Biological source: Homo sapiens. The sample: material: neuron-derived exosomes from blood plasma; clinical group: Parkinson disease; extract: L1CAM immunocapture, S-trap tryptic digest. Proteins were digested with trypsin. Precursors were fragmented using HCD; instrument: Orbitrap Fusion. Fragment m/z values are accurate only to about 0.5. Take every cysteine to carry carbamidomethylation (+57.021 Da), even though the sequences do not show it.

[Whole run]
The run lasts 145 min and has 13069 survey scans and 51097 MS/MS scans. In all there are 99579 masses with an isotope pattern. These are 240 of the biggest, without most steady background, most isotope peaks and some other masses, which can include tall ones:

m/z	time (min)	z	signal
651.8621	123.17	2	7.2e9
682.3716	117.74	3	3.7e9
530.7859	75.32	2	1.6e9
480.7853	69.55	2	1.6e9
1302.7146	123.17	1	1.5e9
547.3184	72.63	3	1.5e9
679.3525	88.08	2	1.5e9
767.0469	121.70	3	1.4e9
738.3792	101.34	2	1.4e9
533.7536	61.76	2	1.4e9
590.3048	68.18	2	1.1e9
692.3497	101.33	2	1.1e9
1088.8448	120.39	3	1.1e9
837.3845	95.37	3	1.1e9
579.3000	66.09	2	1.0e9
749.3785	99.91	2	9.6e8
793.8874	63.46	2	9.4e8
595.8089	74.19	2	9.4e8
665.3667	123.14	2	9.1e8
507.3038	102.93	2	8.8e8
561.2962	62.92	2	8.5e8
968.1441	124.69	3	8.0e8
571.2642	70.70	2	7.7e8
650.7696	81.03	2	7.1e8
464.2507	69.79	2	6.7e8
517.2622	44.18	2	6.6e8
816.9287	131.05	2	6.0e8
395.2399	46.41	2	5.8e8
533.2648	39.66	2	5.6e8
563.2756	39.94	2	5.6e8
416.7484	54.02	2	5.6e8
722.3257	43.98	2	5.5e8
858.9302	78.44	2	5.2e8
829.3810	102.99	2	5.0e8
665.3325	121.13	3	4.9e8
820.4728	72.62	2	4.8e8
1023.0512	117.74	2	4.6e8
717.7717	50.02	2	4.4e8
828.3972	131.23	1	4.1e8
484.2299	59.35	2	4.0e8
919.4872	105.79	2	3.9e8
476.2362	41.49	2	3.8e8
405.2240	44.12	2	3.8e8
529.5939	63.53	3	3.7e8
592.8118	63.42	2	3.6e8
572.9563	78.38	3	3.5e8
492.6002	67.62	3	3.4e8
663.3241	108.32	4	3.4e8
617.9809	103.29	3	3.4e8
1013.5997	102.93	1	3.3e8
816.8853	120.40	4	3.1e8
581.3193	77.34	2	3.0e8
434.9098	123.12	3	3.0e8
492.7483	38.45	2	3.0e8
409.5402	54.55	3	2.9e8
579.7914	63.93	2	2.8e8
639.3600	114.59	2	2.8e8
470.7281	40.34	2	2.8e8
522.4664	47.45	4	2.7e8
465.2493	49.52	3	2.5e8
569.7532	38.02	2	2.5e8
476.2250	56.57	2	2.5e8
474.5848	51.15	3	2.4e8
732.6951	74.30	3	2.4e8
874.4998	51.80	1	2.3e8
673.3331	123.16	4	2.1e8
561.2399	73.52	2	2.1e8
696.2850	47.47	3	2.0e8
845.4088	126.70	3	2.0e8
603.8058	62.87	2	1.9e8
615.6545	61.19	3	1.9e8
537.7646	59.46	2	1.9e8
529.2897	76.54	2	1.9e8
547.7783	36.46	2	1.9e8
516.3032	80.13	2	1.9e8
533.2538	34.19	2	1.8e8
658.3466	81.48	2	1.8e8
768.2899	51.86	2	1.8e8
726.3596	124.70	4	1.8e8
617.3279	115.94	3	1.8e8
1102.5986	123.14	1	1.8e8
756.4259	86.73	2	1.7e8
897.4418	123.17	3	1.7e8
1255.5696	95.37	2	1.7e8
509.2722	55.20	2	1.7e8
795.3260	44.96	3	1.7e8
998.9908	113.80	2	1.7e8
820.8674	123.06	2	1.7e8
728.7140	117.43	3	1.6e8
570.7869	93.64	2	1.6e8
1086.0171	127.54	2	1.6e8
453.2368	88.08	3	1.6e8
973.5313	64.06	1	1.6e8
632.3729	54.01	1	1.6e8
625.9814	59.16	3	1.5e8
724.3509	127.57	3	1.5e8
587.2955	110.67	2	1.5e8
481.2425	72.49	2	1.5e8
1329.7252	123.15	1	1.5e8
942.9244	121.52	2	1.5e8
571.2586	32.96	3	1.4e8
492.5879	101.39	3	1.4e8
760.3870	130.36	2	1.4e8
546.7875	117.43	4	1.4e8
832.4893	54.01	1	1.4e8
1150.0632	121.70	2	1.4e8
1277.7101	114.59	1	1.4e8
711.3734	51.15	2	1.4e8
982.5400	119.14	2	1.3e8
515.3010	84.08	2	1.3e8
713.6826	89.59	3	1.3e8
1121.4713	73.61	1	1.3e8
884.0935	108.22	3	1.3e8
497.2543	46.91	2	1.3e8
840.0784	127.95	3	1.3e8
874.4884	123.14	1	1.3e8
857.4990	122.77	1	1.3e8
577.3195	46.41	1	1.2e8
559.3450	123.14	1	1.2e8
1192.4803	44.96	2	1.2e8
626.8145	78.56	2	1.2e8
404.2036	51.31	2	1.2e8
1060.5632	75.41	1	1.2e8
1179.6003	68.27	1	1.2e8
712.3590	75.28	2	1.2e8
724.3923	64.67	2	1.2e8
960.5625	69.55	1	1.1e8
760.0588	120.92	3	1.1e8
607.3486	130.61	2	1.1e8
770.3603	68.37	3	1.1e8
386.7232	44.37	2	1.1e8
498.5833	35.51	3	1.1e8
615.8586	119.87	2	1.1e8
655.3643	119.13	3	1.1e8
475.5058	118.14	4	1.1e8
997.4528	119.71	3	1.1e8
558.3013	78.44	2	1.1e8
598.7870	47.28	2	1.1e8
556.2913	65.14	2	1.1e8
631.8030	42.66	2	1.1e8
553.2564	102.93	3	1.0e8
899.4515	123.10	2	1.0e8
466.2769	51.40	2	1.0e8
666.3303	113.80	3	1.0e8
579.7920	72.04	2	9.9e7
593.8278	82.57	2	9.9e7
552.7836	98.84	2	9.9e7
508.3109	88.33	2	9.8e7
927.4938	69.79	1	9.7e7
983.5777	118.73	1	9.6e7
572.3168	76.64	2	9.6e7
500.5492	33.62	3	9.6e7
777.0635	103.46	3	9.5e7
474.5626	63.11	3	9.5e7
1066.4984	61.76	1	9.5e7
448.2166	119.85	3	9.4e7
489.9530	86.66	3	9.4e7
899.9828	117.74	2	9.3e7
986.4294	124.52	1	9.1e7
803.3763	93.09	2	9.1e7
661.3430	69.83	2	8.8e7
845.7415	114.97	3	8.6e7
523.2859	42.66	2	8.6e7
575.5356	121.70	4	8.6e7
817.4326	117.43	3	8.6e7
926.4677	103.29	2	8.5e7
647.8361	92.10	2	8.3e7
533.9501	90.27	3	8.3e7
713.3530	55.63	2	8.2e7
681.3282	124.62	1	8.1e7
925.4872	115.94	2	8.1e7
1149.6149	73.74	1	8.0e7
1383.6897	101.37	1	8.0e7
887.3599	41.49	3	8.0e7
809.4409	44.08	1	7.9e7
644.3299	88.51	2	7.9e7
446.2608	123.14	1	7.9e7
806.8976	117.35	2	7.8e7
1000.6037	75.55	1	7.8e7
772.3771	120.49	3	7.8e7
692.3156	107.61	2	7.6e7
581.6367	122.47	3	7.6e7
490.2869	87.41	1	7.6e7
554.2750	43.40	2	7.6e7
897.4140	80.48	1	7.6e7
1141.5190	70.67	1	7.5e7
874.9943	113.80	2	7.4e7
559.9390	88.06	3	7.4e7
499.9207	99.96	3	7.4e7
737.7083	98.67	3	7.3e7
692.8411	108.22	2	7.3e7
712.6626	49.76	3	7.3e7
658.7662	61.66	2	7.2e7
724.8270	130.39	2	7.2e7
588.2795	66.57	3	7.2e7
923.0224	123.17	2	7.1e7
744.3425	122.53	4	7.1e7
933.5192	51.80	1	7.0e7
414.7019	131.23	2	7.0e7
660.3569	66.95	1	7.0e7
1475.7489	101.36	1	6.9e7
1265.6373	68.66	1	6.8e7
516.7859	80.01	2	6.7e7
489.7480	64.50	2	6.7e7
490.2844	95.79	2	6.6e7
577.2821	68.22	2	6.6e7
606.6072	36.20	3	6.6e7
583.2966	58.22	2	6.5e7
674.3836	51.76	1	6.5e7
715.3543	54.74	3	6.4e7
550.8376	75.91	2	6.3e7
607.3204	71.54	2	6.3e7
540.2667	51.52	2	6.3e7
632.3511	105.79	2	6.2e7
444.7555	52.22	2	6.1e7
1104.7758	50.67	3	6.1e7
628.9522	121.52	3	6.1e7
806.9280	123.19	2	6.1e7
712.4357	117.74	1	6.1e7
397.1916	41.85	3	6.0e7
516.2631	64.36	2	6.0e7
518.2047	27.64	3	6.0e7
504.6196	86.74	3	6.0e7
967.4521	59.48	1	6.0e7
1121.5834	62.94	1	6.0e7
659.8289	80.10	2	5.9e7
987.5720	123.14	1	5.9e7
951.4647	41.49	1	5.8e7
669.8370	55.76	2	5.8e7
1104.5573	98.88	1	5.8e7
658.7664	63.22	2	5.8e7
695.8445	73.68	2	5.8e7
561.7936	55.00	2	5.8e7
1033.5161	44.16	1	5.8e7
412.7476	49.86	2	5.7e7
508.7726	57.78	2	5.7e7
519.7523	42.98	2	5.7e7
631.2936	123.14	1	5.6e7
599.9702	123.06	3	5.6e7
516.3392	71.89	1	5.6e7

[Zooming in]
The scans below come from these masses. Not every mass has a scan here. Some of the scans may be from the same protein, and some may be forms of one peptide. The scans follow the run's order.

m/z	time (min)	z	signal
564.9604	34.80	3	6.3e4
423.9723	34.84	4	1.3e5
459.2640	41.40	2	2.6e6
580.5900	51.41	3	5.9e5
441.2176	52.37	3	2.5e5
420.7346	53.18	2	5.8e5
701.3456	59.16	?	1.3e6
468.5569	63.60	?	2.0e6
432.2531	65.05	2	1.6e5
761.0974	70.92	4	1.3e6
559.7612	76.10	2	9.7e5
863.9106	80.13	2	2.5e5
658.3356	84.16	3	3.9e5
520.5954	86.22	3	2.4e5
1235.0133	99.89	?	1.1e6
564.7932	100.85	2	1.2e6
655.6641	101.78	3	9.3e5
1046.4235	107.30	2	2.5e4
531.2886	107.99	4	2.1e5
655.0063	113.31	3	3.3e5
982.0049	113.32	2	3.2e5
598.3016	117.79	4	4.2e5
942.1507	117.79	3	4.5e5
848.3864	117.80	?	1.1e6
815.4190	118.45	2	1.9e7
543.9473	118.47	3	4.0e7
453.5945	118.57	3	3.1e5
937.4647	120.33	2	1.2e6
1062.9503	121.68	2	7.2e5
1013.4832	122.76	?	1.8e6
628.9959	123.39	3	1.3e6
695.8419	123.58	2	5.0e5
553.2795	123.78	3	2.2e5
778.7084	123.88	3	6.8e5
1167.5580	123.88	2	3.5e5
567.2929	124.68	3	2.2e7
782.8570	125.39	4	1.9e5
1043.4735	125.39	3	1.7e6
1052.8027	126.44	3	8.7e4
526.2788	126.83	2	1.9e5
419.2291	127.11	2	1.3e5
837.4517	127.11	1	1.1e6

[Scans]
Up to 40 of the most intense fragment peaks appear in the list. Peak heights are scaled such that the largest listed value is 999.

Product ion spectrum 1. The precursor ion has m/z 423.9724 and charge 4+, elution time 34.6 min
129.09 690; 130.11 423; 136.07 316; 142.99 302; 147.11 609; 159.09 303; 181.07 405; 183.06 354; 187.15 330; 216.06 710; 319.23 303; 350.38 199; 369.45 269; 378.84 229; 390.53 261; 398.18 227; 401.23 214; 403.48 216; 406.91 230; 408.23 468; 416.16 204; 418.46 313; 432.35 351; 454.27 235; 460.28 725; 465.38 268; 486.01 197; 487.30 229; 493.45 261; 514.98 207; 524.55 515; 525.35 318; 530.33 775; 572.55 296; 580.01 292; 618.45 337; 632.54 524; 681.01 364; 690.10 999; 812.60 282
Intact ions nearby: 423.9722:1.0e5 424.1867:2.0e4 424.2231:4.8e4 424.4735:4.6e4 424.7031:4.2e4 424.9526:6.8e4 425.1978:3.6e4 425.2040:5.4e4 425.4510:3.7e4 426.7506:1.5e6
Matches:
- SQVDSQHVGHSVLTAK | 99%
Protein: Apolipoprotein B-100 (APOB, P04114)
Peaks accounted for: 147.11 y1, 216.06 b2, 319.23 y3, 350.38 y10(3+), 406.91 y8(2+), 432.35 y4, 493.45 y14(3+), 580.01 y11-H2O(2+), 618.45 y6, 632.54 y12(2+), 690.10 y13(2+), 812.60 y8

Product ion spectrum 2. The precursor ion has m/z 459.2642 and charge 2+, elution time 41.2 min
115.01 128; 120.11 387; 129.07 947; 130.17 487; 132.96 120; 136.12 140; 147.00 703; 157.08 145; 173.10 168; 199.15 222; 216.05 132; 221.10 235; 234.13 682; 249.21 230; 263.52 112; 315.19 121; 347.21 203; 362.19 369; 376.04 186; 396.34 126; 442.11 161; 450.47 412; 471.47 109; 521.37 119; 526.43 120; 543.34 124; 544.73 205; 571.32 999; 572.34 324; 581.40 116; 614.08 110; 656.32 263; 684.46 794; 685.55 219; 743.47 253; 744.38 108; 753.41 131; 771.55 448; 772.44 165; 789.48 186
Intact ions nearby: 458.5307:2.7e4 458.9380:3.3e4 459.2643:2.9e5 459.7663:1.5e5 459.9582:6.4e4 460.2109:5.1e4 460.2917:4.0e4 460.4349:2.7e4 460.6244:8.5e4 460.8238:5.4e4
Matches:
- RVWELSK | 60%
- anything else | 40%
Peaks accounted for: 129.07 a1, 147.00 y1, 216.05 y2-H2O, 234.13 y2, 347.21 y3, 442.11 b3, 450.47 p-H2O(2+), 571.32 b4, 572.34 b4 M+1, 684.46 b5, 685.55 b5 M+1, 743.47 y6-H2O or a6, 753.41 b6-H2O, 771.55 b6, 772.44 b6 M+1

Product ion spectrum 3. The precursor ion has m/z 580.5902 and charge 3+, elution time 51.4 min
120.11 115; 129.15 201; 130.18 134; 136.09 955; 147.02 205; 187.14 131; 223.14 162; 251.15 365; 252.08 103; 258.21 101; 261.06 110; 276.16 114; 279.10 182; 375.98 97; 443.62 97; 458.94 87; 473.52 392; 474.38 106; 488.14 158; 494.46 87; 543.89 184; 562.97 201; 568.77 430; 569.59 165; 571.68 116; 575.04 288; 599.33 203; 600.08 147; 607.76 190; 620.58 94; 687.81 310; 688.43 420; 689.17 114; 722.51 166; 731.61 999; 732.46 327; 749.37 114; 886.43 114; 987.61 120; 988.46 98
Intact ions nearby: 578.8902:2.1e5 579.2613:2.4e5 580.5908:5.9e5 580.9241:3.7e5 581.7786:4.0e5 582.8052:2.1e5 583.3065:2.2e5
Matches:
- (fo)-SYSCQVTHEGSTVEK | 55%
- S(fo)YSCQVTHEGSTVEK | 30%
- anything else | 15%
These differ only in where the modification sits.
Protein: Immunoglobulin lambda-1 light chain (P0DOX8) (or a close relative)
Peaks accounted for (top candidate): 129.15 y1-H2O, 136.09 Imm-Y, 147.02 y1, 251.15 a2, 261.06 b2-H2O, 276.16 y2, 279.10 b2, 443.62 y8(2+), 494.46 y9(2+), 543.89 y10(2+), 607.76 y11(2+), 687.81 y12(2+), 722.51 y13-H2O(2+), 731.61 y13(2+), 749.37 y7, 886.43 y8, 987.61 y9

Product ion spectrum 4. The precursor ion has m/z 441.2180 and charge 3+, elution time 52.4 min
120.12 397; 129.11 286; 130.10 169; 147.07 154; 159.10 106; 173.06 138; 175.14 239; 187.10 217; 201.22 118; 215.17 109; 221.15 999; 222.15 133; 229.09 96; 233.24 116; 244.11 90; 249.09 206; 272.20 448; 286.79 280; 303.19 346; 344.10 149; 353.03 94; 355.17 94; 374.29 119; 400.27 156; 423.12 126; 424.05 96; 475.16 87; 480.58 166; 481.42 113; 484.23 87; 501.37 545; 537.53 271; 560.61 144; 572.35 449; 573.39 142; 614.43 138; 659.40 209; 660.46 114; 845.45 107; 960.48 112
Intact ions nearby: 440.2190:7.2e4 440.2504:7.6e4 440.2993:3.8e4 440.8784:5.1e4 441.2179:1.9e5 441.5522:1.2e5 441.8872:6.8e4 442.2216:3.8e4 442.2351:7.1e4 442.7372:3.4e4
Matches:
- TFLDDASPGDKR | 99%
Protein: Apolipoprotein B-100 (APOB, P04114)
Peaks accounted for: 120.12 Imm-F, 175.14 y1, 221.15 a2, 249.09 b2, 286.79 y5(2+), 303.19 y2, 400.27 y3-H2O, 423.12 y8(2+), 475.16 y4, 501.37 b10-H2O(2+), 537.53 y10(2+), 572.35 y5, 573.39 y5 M+1, 659.40 y6, 660.46 y6 M+1, 845.45 y8, 960.48 y9

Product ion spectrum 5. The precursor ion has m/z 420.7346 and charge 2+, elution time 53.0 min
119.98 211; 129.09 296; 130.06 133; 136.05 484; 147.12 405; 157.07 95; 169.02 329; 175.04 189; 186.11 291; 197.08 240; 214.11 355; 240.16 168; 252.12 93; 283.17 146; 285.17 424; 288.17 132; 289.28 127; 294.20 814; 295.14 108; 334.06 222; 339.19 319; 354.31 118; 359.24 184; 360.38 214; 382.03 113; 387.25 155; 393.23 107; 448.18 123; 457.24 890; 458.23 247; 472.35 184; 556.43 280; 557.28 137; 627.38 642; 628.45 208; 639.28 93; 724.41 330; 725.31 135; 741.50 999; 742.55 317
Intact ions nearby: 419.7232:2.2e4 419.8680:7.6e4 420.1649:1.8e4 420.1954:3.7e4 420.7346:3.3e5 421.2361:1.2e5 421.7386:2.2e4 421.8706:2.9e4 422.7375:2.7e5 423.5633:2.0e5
Matches:
- VNAVYFK | 99%
Protein: Serpin B12 (SERPINB12, Q96P63) (or a close relative)
Peaks accounted for: 119.98 Imm-F, 129.09 y1-H2O, 136.05 Imm-Y, 147.12 y1, 186.11 a2, 197.08 b2-NH3, 214.11 b2, 285.17 b3, 294.20 y2, 457.24 y3, 458.23 y3 M+1, 556.43 y4, 557.28 y4 M+1, 627.38 y5, 628.45 y5 M+1, 741.50 y6, 742.55 y6 M+1

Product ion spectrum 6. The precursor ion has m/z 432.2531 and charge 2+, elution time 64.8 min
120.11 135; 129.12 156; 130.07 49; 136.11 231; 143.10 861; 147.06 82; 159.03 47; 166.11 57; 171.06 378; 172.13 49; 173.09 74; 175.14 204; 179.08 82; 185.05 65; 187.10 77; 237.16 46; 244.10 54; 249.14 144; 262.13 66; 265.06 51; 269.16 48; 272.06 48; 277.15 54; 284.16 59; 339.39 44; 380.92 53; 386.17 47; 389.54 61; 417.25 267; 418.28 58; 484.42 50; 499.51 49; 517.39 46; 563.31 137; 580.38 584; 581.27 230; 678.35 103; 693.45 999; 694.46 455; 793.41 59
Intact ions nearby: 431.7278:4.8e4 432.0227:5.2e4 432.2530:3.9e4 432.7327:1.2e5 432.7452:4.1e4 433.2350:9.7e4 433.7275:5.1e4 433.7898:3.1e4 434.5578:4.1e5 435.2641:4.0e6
Matches:
- AVLYLER | 95%
Protein: Complement component C8 gamma chain (C8G, P07360)
Peaks accounted for: 136.11 Imm-Y, 143.10 a2, 171.06 b2, 175.14 y1, 284.16 b3, 417.25 y3, 418.28 y3 M+1, 563.31 y4-NH3, 580.38 y4, 581.27 y4 M+1, 693.45 y5, 694.46 y5 M+1

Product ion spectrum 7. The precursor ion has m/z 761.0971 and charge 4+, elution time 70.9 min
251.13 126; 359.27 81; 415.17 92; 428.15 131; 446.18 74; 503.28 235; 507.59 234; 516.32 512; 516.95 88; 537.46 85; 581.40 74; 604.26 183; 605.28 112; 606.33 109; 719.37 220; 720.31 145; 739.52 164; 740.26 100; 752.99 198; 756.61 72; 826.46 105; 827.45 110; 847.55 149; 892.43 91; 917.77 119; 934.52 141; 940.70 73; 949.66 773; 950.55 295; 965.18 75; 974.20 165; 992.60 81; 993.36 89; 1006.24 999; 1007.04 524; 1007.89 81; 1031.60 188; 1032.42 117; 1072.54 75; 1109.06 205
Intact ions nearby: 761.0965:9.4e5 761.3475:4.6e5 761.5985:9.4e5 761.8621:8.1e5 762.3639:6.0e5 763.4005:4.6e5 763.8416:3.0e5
Matches:
- HLSQDTGSPSGM(ox)RPWEDLPSQDTGSPSR | 98%
Protein: Coagulation factor V (F5, P12259)
Peaks accounted for: 251.13 b2, 359.27 y3, 446.18 y4, 503.28 y5, 516.32 y10(2+), 581.40 b5, 604.26 y6, 719.37 y7, 739.52 b7 or y20(3+), 756.61 p-H2O(4+), 826.46 b8, 827.45 b15(2+) or y15-H2O(2+), 847.55 y8, 934.52 y9, 940.70 b17-H2O(2+), 949.66 b17(2+), 992.60 b10-H2O, 1006.24 b18(2+), 1031.60 y10, 1032.42 y10 M+1

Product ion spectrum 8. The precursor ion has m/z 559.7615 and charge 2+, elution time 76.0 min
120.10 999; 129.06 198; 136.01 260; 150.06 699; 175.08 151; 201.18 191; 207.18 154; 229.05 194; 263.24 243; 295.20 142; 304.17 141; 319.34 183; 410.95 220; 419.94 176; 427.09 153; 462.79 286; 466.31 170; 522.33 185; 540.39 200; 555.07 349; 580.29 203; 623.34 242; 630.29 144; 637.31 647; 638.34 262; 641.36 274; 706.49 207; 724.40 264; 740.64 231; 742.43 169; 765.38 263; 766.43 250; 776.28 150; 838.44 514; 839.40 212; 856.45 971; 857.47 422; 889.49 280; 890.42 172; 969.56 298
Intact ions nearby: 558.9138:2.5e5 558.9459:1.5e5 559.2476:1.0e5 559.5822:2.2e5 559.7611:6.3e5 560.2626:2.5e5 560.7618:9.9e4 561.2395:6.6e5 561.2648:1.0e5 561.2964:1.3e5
Matches:
- DSHSLTTNIM | 99%
Protein: Fibrinogen alpha chain (FGA, P02671)
Peaks accounted for: 150.06 y1, 175.08 a2, 263.24 y2, 427.09 b4, 522.33 b5-H2O, 540.39 b5, 623.34 b6-H2O, 641.36 b6, 724.40 b7-H2O, 742.43 b7, 838.44 b8-H2O, 856.45 b8, 857.47 b8 M+1, 969.56 b9

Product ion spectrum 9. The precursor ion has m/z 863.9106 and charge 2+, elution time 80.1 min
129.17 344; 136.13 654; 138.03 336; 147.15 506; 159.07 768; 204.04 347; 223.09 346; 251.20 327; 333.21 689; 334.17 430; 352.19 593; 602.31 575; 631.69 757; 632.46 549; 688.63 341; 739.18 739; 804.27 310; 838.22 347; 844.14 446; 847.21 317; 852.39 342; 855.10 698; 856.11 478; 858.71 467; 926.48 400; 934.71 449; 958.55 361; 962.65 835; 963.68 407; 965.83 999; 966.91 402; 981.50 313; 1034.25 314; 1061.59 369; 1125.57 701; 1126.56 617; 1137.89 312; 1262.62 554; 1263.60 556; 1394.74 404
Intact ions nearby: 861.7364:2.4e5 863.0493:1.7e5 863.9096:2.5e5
Matches:
- SYTIHYSEQGVEWK | 99%
Protein: Coagulation factor V (F5, P12259)
Peaks accounted for: 129.17 y1-H2O, 136.13 Imm-Y, 147.15 y1, 159.07 Imm-W, 223.09 a2, 251.20 b2, 333.21 y2, 352.19 b3, 602.31 b5, 688.63 y11(2+), 739.18 y12(2+), 852.39 b7, 855.10 p-H2O(2+), 962.65 y8, 963.68 y8 M+1, 981.50 b8, 1125.57 y9, 1126.56 y9 M+1, 1262.62 y10, 1394.74 b12

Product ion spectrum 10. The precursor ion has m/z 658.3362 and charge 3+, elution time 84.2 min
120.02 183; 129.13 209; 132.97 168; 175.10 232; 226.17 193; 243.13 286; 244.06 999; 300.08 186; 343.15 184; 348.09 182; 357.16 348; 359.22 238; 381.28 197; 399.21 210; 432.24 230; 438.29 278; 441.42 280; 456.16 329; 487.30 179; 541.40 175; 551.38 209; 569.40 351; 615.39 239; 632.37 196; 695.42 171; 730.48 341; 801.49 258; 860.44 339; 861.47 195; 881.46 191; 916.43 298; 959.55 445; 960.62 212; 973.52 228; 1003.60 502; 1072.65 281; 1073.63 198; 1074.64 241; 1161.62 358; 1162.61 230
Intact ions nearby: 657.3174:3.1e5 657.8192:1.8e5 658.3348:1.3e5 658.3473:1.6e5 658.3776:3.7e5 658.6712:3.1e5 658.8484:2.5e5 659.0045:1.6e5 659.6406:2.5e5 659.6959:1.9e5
Matches:
- QLLEQTVSASDADQQALR | 99%
Protein: Inter-alpha-trypsin inhibitor heavy chain H4 (ITIH4, Q14624)
Peaks accounted for: 175.10 y1, 359.22 y3, 487.30 y4, 615.39 y5, 695.42 b6-H2O, 730.48 y6, 801.49 y7, 881.46 b8-H2O, 916.43 y8, 1003.60 y9, 1074.64 y10, 1161.62 y11, 1162.61 y11 M+1

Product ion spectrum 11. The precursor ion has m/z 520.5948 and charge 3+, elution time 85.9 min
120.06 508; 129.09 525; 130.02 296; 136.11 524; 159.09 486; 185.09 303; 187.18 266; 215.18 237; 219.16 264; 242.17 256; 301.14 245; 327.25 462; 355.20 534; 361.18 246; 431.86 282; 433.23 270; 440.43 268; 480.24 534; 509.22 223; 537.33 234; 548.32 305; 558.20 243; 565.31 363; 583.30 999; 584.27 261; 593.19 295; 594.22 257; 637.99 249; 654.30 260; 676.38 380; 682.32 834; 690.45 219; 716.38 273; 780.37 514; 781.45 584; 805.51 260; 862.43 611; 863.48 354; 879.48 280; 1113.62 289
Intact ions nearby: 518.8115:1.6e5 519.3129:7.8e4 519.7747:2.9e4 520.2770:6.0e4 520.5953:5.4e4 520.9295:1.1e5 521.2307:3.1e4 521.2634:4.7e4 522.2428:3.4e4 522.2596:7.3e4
Matches:
- RLDYQEGPPGVEIS | 99%
Protein: Inter-alpha-trypsin inhibitor heavy chain H4 (ITIH4, Q14624)
Peaks accounted for: 129.09 a1, 136.11 Imm-Y, 219.16 y2, 242.17 a2, 431.86 b7(2+), 480.24 b8(2+), 548.32 b4, 676.38 b5, 805.51 b6, 862.43 b7, 863.48 b7 M+1, 1113.62 b10

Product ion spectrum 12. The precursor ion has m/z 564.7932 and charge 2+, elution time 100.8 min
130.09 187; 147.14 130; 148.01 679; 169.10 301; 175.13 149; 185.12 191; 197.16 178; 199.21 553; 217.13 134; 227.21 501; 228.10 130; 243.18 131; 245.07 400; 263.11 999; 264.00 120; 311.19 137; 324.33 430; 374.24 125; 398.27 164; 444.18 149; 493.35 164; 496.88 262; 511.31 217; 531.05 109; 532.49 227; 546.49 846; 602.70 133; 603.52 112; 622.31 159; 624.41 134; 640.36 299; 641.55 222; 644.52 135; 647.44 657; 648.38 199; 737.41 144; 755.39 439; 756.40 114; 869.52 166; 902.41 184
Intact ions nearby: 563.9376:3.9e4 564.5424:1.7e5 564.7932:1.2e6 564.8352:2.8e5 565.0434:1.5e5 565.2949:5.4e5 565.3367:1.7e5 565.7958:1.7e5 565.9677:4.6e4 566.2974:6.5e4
Matches:
- LLPVGGSLEDE | 99%
Protein: Retroviral-like aspartic protease 1 (ASPRV1, Q53RT3)
Peaks accounted for: 130.09 y1-H2O, 148.01 y1, 199.21 a2, 227.21 b2, 263.11 y2, 324.33 b3, 624.41 b7, 737.41 b8, 902.41 y9

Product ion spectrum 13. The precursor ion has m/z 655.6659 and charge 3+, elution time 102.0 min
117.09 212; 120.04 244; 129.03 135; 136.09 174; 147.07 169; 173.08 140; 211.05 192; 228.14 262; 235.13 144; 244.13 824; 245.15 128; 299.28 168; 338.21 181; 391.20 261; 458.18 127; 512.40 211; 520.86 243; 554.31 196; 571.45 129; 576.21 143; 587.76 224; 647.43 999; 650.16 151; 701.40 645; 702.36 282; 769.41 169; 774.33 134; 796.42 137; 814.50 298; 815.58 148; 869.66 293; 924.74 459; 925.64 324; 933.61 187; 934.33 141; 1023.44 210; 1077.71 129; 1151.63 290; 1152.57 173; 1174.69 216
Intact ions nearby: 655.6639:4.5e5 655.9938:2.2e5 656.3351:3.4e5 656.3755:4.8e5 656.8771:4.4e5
Matches:
- VQEAHLTEDQIFYFPK | 99%
Protein: Complement component C8 gamma chain (C8G, P07360)
Peaks accounted for: 120.04 Imm-F, 129.03 y1-H2O, 136.09 Imm-Y, 147.07 y1, 211.05 b2-NH3, 228.14 b2, 244.13 y2, 391.20 y3, 512.40 b9(2+), 554.31 y4, 576.21 b10(2+), 701.40 y5, 702.36 y5 M+1, 769.41 y12(2+), 814.50 y6, 815.58 y6 M+1, 869.66 y14(2+), 933.61 y15(2+), 1023.44 b9, 1151.63 b10, 1152.57 b10 M+1

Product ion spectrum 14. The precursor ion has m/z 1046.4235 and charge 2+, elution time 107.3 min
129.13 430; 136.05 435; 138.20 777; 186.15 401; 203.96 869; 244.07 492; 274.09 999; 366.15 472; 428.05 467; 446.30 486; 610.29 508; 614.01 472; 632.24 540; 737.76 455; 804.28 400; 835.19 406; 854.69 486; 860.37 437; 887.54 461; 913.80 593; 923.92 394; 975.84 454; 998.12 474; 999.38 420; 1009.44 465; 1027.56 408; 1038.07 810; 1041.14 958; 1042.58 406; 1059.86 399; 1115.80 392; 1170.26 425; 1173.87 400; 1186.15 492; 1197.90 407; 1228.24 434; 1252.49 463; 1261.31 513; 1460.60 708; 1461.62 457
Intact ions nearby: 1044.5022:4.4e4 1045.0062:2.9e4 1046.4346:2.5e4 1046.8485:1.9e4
Matches:
- KDSDWPFCSDEDWNYK | 90%
Protein: Fibrinogen alpha chain (FGA, P02671)
Peaks accounted for: 129.13 y1-H2O, 136.05 Imm-Y, 244.07 b2, 446.30 b4, 610.29 y4, 632.24 b5, 1460.60 y11, 1461.62 y11 M+1

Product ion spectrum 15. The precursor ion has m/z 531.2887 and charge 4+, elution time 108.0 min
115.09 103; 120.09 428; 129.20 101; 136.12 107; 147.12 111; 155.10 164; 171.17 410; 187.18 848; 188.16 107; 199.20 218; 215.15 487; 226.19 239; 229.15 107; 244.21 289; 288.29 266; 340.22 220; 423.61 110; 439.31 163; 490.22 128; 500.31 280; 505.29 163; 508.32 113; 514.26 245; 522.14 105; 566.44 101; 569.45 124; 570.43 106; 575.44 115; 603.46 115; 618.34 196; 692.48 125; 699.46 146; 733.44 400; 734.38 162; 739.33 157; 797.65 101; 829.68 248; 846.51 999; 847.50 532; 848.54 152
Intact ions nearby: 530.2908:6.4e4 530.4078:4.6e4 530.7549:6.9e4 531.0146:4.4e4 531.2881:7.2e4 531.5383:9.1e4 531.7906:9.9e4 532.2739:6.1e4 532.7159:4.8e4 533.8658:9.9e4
Matches:
- VVNNSPQPQNVVFDVQIPK | 90%
Protein: Inter-alpha-trypsin inhibitor heavy chain H2 (ITIH2, P19823)
Peaks accounted for: 120.09 Imm-F, 147.12 y1, 171.17 a2, 199.20 b2, 226.19 y2-H2O, 244.21 y2, 340.22 y3-NH3, 514.26 b5, 566.44 y5-H2O, 692.48 y12(2+), 699.46 y6, 739.33 b7, 846.51 y7, 847.50 y7 M+1

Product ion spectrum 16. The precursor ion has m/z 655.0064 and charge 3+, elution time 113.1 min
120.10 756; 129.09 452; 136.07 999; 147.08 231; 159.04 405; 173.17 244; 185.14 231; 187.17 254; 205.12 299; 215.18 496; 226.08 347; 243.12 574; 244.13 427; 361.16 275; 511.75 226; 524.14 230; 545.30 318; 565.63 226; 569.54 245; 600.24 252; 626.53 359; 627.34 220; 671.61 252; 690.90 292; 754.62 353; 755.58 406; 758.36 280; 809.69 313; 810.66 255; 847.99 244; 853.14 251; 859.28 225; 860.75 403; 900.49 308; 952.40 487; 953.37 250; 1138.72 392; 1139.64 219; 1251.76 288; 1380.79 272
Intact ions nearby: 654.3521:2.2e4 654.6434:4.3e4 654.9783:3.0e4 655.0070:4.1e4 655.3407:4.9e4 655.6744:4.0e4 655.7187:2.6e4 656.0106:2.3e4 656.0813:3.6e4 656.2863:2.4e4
Matches:
- LELELRPTGEIEQYSVS | 90%
Protein: Apolipoprotein B-100 (APOB, P04114)
Peaks accounted for: 136.07 Imm-Y, 187.17 y2-H2O, 205.12 y2, 215.18 a2, 243.12 b2, 626.53 b11(2+), 690.90 b12(2+), 754.62 b6, 860.75 y15(2+), 952.40 b8, 953.37 b8 M+1, 1138.72 b10, 1139.64 b10 M+1, 1251.76 b11, 1380.79 b12

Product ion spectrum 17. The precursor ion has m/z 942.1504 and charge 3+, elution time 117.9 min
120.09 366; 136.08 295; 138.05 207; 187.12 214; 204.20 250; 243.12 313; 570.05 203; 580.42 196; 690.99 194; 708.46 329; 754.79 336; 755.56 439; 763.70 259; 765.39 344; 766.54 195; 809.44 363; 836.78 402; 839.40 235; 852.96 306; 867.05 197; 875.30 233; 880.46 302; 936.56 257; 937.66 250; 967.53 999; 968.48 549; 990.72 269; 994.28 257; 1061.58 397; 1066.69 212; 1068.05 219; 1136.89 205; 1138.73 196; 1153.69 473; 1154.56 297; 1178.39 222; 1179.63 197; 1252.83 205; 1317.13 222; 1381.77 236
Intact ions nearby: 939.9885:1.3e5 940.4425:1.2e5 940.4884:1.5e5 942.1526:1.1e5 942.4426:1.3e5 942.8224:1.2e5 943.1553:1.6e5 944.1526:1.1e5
Relative to scan 16, this peptide measures about 861.43 Da heavier. Shared peaks include that scan's b2, b10 and b12(2+). Shifted by that mass: that scan's y2 to 1066.69 (y9 here).
Matches:
- LELELRPTGEIEQYSVSATYELQR | 99%
Protein: Apolipoprotein B-100 (APOB, P04114)
Peaks accounted for: 136.08 Imm-Y, 243.12 b2, 570.05 b10(2+), 580.42 b5-H2O, 690.99 b12(2+), 708.46 y5, 754.79 b13(2+), 809.44 y6, 836.78 b14(2+), 880.46 y7, 936.56 p-H2O(3+), 967.53 y8, 968.48 y8 M+1, 1066.69 y9, 1138.73 b10, 1153.69 y10, 1154.56 y10 M+1, 1252.83 b22-H2O(2+), 1317.13 b23-H2O(2+) or b23-NH3(2+)

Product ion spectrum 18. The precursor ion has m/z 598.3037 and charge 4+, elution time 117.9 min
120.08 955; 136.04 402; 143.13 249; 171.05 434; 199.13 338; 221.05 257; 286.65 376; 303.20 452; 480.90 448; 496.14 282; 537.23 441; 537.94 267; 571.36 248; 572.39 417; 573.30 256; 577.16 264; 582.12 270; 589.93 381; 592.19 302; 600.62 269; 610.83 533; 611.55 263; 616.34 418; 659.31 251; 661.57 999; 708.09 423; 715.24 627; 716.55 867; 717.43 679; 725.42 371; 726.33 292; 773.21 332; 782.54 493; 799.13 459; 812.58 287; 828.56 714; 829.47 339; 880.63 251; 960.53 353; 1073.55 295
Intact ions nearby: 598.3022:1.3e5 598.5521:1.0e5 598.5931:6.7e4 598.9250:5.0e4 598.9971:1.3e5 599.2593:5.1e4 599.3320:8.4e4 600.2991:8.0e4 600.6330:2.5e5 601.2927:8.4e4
Compared with scan 4, this peptide measures about 1068.55 Da heavier. Recurring here: scan 4's y2, y5, y9 and y10(2+).
Matches:
- DKDQEVLLQTFLDDASPGDKR | 99%
Protein: Apolipoprotein B-100 (APOB, P04114)
Peaks accounted for: 120.08 Imm-F, 303.20 y2, 480.90 y9(2+), 537.23 y10(2+), 572.39 y5, 577.16 b10-H2O(2+), 610.83 y11(2+), 616.34 b5, 659.31 y6 or b11(2+), 661.57 y12(2+), 715.24 b6, 725.42 y13(2+), 828.56 b7, 829.47 b7 M+1, 960.53 y9, 1073.55 y10

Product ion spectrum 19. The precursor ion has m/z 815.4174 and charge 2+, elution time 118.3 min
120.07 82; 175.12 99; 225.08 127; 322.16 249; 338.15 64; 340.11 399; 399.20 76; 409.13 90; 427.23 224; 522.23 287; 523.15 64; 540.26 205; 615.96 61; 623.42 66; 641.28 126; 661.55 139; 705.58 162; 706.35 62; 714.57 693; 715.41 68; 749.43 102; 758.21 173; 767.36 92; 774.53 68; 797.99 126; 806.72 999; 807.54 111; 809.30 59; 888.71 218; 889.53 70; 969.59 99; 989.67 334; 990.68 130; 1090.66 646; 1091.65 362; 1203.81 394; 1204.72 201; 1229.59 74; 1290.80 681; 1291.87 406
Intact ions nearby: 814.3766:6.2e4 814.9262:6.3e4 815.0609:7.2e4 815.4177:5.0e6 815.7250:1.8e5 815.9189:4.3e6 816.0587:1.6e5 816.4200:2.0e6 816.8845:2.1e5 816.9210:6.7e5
Against scan 8, this peptide measures about 511.31 Da heavier. Shared peaks include that scan's b4, b5, b6 and b9. Moved by the same mass: scan 8's y1 to 661.55 (y5 here), y2 to 774.53 (y6 here).
Matches:
- DSHSLTTNIMEILR | 99%
Protein: Fibrinogen alpha chain (FGA, P02671)
Peaks accounted for: 175.12 a2 or y1, 322.16 b3-H2O, 340.11 b3, 399.20 a4, 409.13 b4-H2O, 427.23 b4, 522.23 b5-H2O, 523.15 b5-H2O M+1, 540.26 b5, 623.42 b6-H2O, 641.28 b6, 661.55 y5, 705.58 y12-H2O(2+), 714.57 y12(2+), 758.21 y13(2+), 774.53 y6, 806.72 p-H2O(2+), 888.71 y7, 889.53 y7 M+1, 969.59 b9, 989.67 y8, 990.68 y8 M+1, 1090.66 y9, 1091.65 y9 M+1, 1203.81 y10, 1204.72 y10 M+1, 1229.59 b11, 1290.80 y11, 1291.87 y11 M+1

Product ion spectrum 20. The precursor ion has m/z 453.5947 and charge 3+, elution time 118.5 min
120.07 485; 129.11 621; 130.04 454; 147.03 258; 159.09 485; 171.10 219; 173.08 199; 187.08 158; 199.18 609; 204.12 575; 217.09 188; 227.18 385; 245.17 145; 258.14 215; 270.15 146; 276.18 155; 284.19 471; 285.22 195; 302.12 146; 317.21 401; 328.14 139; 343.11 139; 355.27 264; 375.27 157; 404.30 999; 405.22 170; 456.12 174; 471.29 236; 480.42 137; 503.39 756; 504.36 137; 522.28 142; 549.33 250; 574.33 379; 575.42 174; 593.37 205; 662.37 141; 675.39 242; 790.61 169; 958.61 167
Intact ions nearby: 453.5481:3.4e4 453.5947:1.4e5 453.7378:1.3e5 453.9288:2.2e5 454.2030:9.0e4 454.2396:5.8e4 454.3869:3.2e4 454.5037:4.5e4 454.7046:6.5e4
Matches:
- ILGVWDTAVSLGK | 99%
Protein: Retroviral-like aspartic protease 1 (ASPRV1, Q53RT3)
Peaks accounted for: 129.11 y1-H2O, 147.03 y1, 159.09 Imm-W, 187.08 y2-NH3, 199.18 a2, 204.12 y2, 227.18 b2, 284.19 b3, 317.21 y3, 343.11 b6(2+), 355.27 a4, 404.30 y4, 405.22 y4 M+1, 503.39 y5, 504.36 y5 M+1, 574.33 y6, 575.42 y6 M+1, 675.39 y7

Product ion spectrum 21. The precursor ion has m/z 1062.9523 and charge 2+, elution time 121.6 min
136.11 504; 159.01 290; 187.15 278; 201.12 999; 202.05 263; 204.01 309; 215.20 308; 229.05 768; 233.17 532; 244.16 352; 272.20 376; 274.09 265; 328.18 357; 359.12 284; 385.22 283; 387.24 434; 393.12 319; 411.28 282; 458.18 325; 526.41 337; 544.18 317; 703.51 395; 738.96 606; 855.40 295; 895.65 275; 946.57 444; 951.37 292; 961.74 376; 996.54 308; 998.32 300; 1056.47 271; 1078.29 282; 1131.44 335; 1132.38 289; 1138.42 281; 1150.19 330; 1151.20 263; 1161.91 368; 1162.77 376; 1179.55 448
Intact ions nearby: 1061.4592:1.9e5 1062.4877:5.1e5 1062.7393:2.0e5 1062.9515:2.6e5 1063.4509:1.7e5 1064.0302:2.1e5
Matches:
- EVVTSEDGSDCPEAMDLGTL | 60%
- anything else | 40%
Protein: Fibrinogen alpha chain (FGA, P02671), if the peptide is right
Peaks accounted for: 201.12 a2, 229.05 b2, 233.17 y2, 328.18 b3, 385.22 y4-H2O, 411.28 b4-H2O, 946.57 y9, 1179.55 b11

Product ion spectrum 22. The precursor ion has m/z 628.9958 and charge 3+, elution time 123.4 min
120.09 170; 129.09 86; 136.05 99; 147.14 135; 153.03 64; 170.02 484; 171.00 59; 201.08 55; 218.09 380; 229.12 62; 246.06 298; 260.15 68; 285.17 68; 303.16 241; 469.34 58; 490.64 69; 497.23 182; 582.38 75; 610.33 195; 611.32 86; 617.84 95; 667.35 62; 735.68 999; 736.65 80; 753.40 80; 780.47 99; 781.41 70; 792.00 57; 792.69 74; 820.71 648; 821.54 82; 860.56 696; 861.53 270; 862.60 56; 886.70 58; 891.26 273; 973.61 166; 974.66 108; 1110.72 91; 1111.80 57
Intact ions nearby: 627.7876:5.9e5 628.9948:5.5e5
Matches:
- NMGLPDFHIPENLFLK | 99%
Protein: Apolipoprotein B-100 (APOB, P04114)
Peaks accounted for: 120.09 Imm-F, 129.09 y1-H2O, 147.14 y1, 218.09 a2, 229.12 b2-NH3, 246.06 b2, 260.15 y2, 285.17 b3-H2O, 303.16 b3, 490.64 y12(3+), 610.33 b6-H2O, 735.68 y12(2+), 792.00 y13(2+), 820.71 y14(2+), 860.56 y7, 861.53 y7 M+1, 973.61 y8, 974.66 y8 M+1, 1110.72 y9, 1111.80 y9 M+1

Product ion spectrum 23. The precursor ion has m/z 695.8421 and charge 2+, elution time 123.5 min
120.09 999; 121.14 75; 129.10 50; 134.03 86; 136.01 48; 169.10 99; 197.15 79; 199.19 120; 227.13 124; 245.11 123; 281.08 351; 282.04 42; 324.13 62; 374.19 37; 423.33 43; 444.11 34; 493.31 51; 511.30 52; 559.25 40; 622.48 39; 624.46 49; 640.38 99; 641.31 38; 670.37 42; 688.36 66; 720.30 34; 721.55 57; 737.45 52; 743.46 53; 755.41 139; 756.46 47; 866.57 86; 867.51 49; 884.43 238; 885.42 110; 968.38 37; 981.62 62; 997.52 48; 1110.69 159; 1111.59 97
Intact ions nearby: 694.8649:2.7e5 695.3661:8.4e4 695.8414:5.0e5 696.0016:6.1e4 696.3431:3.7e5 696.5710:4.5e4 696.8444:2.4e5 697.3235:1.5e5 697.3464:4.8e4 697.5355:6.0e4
Compared with scan 12, the neutral mass is about 262.10 Da heavier. Recurring here: scan 12's b2, b3, b7 and b8.
Matches:
- LLPVGGSLEDEFD | 99%
Protein: Retroviral-like aspartic protease 1 (ASPRV1, Q53RT3)
Peaks accounted for: 120.09 Imm-F, 134.03 y1, 199.19 a2, 227.13 b2, 281.08 y2, 324.13 b3, 423.33 b4, 624.46 b7, 737.45 b8, 866.57 b9, 867.51 b9 M+1, 968.38 y9, 981.62 b10, 1110.69 b11, 1111.59 b11 M+1

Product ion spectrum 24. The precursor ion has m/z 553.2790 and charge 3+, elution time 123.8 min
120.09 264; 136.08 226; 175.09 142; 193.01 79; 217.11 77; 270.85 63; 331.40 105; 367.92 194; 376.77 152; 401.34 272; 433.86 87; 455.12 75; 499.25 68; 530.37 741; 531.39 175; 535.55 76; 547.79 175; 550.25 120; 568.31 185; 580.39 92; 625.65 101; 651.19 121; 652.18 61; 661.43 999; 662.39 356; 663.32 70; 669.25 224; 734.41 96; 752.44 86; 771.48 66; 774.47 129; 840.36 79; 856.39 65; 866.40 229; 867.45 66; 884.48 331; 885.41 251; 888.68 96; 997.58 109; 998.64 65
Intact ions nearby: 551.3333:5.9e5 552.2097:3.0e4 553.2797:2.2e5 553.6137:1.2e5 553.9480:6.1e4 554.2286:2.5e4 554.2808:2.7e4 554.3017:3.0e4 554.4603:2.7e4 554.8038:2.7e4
Matches:
- DS(fo)HSLTTNIMEILR | 45%
- (fo)-DSHSLTTNIMEILR | 30%
- DSHS(fo)LTTNIMEILR | 10%
These differ only in where the modification sits.
Protein: Fibrinogen alpha chain (FGA, P02671)
Peaks accounted for (top candidate): 175.09 y1, 331.40 y5(2+), 367.92 b3, 376.77 b7-H2O(2+), 401.34 y3, 433.86 b8-H2O(2+), 455.12 b4, 499.25 b9(2+), 530.37 y4, 531.39 y4 M+1, 550.25 b5-H2O, 568.31 b5, 651.19 b6-H2O, 652.18 b6-H2O M+1, 661.43 y5, 662.39 y5 M+1, 669.25 b6, 752.44 b7-H2O, 774.47 y6, 866.40 b8-H2O, 867.45 b8-H2O M+1, 884.48 b8, 888.68 y7, 997.58 b9, 998.64 b9 M+1

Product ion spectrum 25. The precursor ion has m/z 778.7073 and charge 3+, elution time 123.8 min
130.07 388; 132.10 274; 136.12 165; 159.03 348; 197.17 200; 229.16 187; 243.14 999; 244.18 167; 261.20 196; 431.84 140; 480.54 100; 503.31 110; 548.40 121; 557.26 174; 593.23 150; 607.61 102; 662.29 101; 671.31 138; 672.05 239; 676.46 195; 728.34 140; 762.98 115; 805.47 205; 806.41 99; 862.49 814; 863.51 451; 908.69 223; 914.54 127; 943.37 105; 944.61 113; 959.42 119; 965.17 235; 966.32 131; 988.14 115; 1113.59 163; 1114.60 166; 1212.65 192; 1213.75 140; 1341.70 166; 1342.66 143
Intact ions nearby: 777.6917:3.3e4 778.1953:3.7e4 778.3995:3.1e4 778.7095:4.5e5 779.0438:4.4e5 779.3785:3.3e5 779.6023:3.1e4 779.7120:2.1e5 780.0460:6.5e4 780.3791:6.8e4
Relative to scan 11, the neutral mass is about 774.34 Da heavier. Recurring here: scan 11's b5, b6, b7, b7(2+), b8(2+) and b10.
Matches:
- RLDYQEGPPGVEISCWSVEL | 99%
Protein: Inter-alpha-trypsin inhibitor heavy chain H4 (ITIH4, Q14624)
Peaks accounted for: 132.10 y1, 136.12 Imm-Y, 159.03 Imm-W, 243.14 y2-H2O, 261.20 y2, 431.84 b7(2+), 480.54 b8(2+), 548.40 b4 or b10-H2O(2+), 557.26 b10(2+), 662.29 b12-H2O(2+), 671.31 b12(2+), 676.46 b5, 805.47 b6, 806.41 b6 M+1, 862.49 b7, 863.51 b7 M+1, 944.61 b16(2+), 959.42 b8, 988.14 b17(2+), 1113.59 b10, 1212.65 b11, 1213.75 b11 M+1, 1341.70 b12, 1342.66 b12 M+1

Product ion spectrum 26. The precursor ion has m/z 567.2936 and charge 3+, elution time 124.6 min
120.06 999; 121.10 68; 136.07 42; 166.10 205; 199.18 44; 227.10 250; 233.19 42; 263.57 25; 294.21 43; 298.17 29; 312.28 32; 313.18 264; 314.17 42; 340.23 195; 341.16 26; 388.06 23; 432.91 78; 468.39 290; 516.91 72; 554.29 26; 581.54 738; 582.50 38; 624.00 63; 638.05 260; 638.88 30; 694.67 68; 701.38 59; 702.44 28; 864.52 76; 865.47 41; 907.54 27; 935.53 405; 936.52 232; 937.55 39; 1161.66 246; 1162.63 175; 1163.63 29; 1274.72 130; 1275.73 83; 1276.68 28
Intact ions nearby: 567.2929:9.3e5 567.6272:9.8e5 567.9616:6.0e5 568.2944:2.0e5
Matches:
- AKIIDHSGDPAEGVYK | 90%
Protein: Nephrocystin-3 (NPHP3, Q7Z494)
Peaks accounted for: 136.07 Imm-Y, 298.17 y5(2+), 313.18 b3, 468.39 y9(2+), 638.05 y12(2+), 694.67 y13(2+), 935.53 y9, 936.52 y9 M+1, 1274.72 y12, 1275.73 y12 M+1

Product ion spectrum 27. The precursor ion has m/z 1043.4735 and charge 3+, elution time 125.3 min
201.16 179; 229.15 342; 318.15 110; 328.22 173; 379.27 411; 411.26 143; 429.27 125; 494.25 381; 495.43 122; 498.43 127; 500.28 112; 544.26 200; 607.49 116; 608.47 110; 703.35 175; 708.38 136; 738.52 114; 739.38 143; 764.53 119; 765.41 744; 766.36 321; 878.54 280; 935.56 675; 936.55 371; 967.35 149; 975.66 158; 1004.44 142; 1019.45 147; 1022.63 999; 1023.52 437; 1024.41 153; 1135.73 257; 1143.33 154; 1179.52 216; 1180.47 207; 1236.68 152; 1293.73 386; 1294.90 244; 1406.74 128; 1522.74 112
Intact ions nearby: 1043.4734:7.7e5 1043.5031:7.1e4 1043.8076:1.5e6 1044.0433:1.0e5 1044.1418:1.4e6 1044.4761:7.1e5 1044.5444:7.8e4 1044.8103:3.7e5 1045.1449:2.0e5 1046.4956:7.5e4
Matches:
- EVVTSEDGSDCPEAMDLGTLSGIGTLDGFR | 99%
Protein: Fibrinogen alpha chain (FGA, P02671)
Peaks accounted for: 201.16 a2, 229.15 b2, 328.22 b3, 379.27 y3, 411.26 b4-H2O, 429.27 b4, 494.25 y4, 495.43 y4 M+1, 607.49 y5, 708.38 y6, 765.41 y7, 766.36 y7 M+1, 878.54 y8, 935.56 y9, 936.55 y9 M+1, 975.66 y19(2+), 1019.45 b10, 1022.63 y10, 1023.52 y10 M+1, 1135.73 y11, 1179.52 b11, 1236.68 y12, 1293.73 y13, 1294.90 y13 M+1, 1406.74 y14

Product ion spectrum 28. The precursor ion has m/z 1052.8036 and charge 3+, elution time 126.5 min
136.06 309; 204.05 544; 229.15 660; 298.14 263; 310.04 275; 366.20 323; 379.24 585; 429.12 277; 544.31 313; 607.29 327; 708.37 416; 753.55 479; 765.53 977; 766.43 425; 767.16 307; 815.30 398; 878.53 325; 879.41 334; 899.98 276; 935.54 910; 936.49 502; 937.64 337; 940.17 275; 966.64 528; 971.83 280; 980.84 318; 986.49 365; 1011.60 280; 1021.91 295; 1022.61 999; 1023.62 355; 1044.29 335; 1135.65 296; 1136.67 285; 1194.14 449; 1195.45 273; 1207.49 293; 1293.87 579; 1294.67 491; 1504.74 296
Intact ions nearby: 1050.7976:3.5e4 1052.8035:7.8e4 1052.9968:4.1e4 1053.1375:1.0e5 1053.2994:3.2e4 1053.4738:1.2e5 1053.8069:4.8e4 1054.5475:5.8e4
Matches:
- EVVTS(fo)EDGSDCPEAMDLGTLSGIGTLDGFR | 25%
- EVVTSEDGS(fo)DCPEAMDLGTLSGIGTLDGFR | 5%
- EVVT(fo)SEDGSDCPEAMDLGTLSGIGTLDGFR | 5%
- anything else | 65%
These differ only in where the modification sits.
Protein: Fibrinogen alpha chain (FGA, P02671), if the peptide is right
Peaks accounted for (top candidate): 229.15 b2, 379.24 y3, 429.12 b4, 544.31 b5, 607.29 y5, 708.37 y6, 765.53 y7, 766.43 y7 M+1, 878.53 y8, 935.54 y9, 936.49 y9 M+1, 1011.60 b19(2+), 1022.61 y10, 1023.62 y10 M+1, 1135.65 y11, 1207.49 b11, 1293.87 y13, 1504.74 b14 or y15-NH3

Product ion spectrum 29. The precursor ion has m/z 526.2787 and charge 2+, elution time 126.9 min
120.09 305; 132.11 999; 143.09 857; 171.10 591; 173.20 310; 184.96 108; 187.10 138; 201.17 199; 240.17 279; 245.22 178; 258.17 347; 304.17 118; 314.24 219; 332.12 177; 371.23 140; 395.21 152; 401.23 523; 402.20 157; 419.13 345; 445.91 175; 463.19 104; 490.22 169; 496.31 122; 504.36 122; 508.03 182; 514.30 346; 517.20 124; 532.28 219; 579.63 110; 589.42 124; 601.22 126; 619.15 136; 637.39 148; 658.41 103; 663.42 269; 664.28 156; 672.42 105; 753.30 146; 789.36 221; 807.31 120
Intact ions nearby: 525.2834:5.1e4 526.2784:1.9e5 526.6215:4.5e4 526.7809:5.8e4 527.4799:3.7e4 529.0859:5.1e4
Matches:
- AVSMPSFSIL | 98%
Protein: Apolipoprotein B-100 (APOB, P04114)
Peaks accounted for: 120.09 Imm-F, 132.11 y1, 143.09 a2, 171.10 b2, 240.17 b3-H2O, 245.22 y2, 258.17 b3, 314.24 y3-H2O, 332.12 y3, 371.23 b4-H2O, 517.20 p-H2O(2+), 663.42 y6, 789.36 b8-H2O, 807.31 b8

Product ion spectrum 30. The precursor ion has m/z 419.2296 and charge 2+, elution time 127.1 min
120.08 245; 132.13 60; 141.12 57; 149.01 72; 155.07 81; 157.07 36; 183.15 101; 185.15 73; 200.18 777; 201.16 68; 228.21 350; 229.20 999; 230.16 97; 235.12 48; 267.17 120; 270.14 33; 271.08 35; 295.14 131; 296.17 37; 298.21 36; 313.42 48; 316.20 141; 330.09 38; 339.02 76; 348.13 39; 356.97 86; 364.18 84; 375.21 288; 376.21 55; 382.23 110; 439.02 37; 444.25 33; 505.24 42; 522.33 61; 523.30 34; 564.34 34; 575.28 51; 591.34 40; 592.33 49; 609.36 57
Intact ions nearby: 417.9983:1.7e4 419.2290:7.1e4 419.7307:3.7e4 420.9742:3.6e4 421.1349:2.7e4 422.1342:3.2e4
Matches:
- NIFFSPL | 98%
Protein: Serpin B12 (SERPINB12, Q96P63) (or a close relative)
Peaks accounted for: 120.08 Imm-F, 132.13 y1, 200.18 a2, 228.21 b2, 229.20 y2, 298.21 y3-H2O, 316.20 y3, 375.21 b3, 376.21 b3 M+1, 505.24 b4-NH3, 522.33 b4, 591.34 b5-H2O, 609.36 b5

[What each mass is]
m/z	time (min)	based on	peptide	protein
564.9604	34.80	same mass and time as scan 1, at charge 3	SQVDSQHVGHSVLTAK	APOB
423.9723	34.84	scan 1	SQVDSQHVGHSVLTAK	APOB
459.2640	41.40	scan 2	RVWELSK (uncertain)	-
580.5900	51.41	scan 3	(fo)-SYSCQVTHEGSTVEK (site uncertain)	Immunoglobulin lambda-1 light chain (P0DOX8) (or a close relative)
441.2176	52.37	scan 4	TFLDDASPGDKR	APOB
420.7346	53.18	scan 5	VNAVYFK	SERPINB12 (or a close relative)
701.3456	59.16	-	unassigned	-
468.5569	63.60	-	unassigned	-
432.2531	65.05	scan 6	AVLYLER	C8G
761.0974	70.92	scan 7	HLSQDTGSPSGM(ox)RPWEDLPSQDTGSPSR	F5
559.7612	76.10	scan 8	DSHSLTTNIM	FGA
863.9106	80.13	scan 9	SYTIHYSEQGVEWK	F5
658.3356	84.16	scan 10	QLLEQTVSASDADQQALR	ITIH4
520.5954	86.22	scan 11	RLDYQEGPPGVEIS	ITIH4
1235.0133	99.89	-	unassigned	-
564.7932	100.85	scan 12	LLPVGGSLEDE	ASPRV1
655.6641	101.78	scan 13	VQEAHLTEDQIFYFPK	C8G
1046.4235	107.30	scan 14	KDSDWPFCSDEDWNYK	FGA
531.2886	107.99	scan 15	VVNNSPQPQNVVFDVQIPK	ITIH2
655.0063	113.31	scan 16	LELELRPTGEIEQYSVS	APOB
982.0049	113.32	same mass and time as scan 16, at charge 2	LELELRPTGEIEQYSVS	APOB
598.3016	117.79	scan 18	DKDQEVLLQTFLDDASPGDKR	APOB
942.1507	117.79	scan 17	LELELRPTGEIEQYSVSATYELQR	APOB
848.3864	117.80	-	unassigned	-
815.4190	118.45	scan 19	DSHSLTTNIMEILR	FGA
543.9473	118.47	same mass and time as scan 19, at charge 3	DSHSLTTNIMEILR	FGA
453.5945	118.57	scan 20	ILGVWDTAVSLGK	ASPRV1
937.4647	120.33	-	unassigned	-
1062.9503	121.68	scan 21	EVVTSEDGSDCPEAMDLGTL (uncertain)	FGA, if the peptide is right
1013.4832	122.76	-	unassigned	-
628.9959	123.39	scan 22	NMGLPDFHIPENLFLK	APOB
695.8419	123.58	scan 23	LLPVGGSLEDEFD	ASPRV1
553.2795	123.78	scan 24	DS(fo)HSLTTNIMEILR (site uncertain)	FGA
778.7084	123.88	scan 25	RLDYQEGPPGVEISCWSVEL	ITIH4
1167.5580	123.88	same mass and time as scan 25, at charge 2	RLDYQEGPPGVEISCWSVEL	ITIH4
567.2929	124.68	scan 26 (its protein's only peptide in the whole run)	AKIIDHSGDPAEGVYK	NPHP3 (rests on one peptide)
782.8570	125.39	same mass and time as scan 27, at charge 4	EVVTSEDGSDCPEAMDLGTLSGIGTLDGFR	FGA
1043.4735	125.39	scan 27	EVVTSEDGSDCPEAMDLGTLSGIGTLDGFR	FGA
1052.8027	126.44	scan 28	EVVTS(fo)EDGSDCPEAMDLGTLSGIGTLDGFR (only a guess)	FGA, if the peptide is right
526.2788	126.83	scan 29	AVSMPSFSIL	APOB
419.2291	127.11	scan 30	NIFFSPL	SERPINB12 (or a close relative)
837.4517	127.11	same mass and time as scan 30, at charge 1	NIFFSPL	SERPINB12 (or a close relative)

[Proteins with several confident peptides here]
- Scans 1, 4, 16, 17, 18, 22 and 29: 7 peptides of Apolipoprotein B-100 (APOB, P04114). These scans cover residues 538-558, 1001-1024, 1265-1280, 2990-3005 and 3277-3286 of its 4563 residues.
- Scans 5 and 30: 2 peptides of Serpin B12 (SERPINB12, Q96P63). These scans cover residues 27-33 and 188-194 of its 405 residues. Each could also come from a close relative.
- Scans 6 and 13: 2 peptides of Complement component C8 gamma chain (C8G, P07360). These scans cover residues 136-142 and 169-184 of its 202 residues.
- Scans 7 and 9: 2 peptides of Coagulation factor V (F5, P12259). These scans cover residues 893-920 and 2152-2165 of its 2224 residues.
- Scans 8, 14, 19, 24 and 27: 4 peptides of Fibrinogen alpha chain (FGA, P02671). These scans cover residues 48-63, 101-114 and 481-510 of its 866 residues. Scans 21 and 28 may belong here too.
- Scans 10, 11 and 25: 3 peptides of Inter-alpha-trypsin inhibitor heavy chain H4 (ITIH4, Q14624). These scans cover residues 555-572 and 911-930 of its 930 residues.
- Scans 12, 20 and 23: 3 peptides of Retroviral-like aspartic protease 1 (ASPRV1, Q53RT3). These scans cover residues 253-265 and 312-324 of its 343 residues.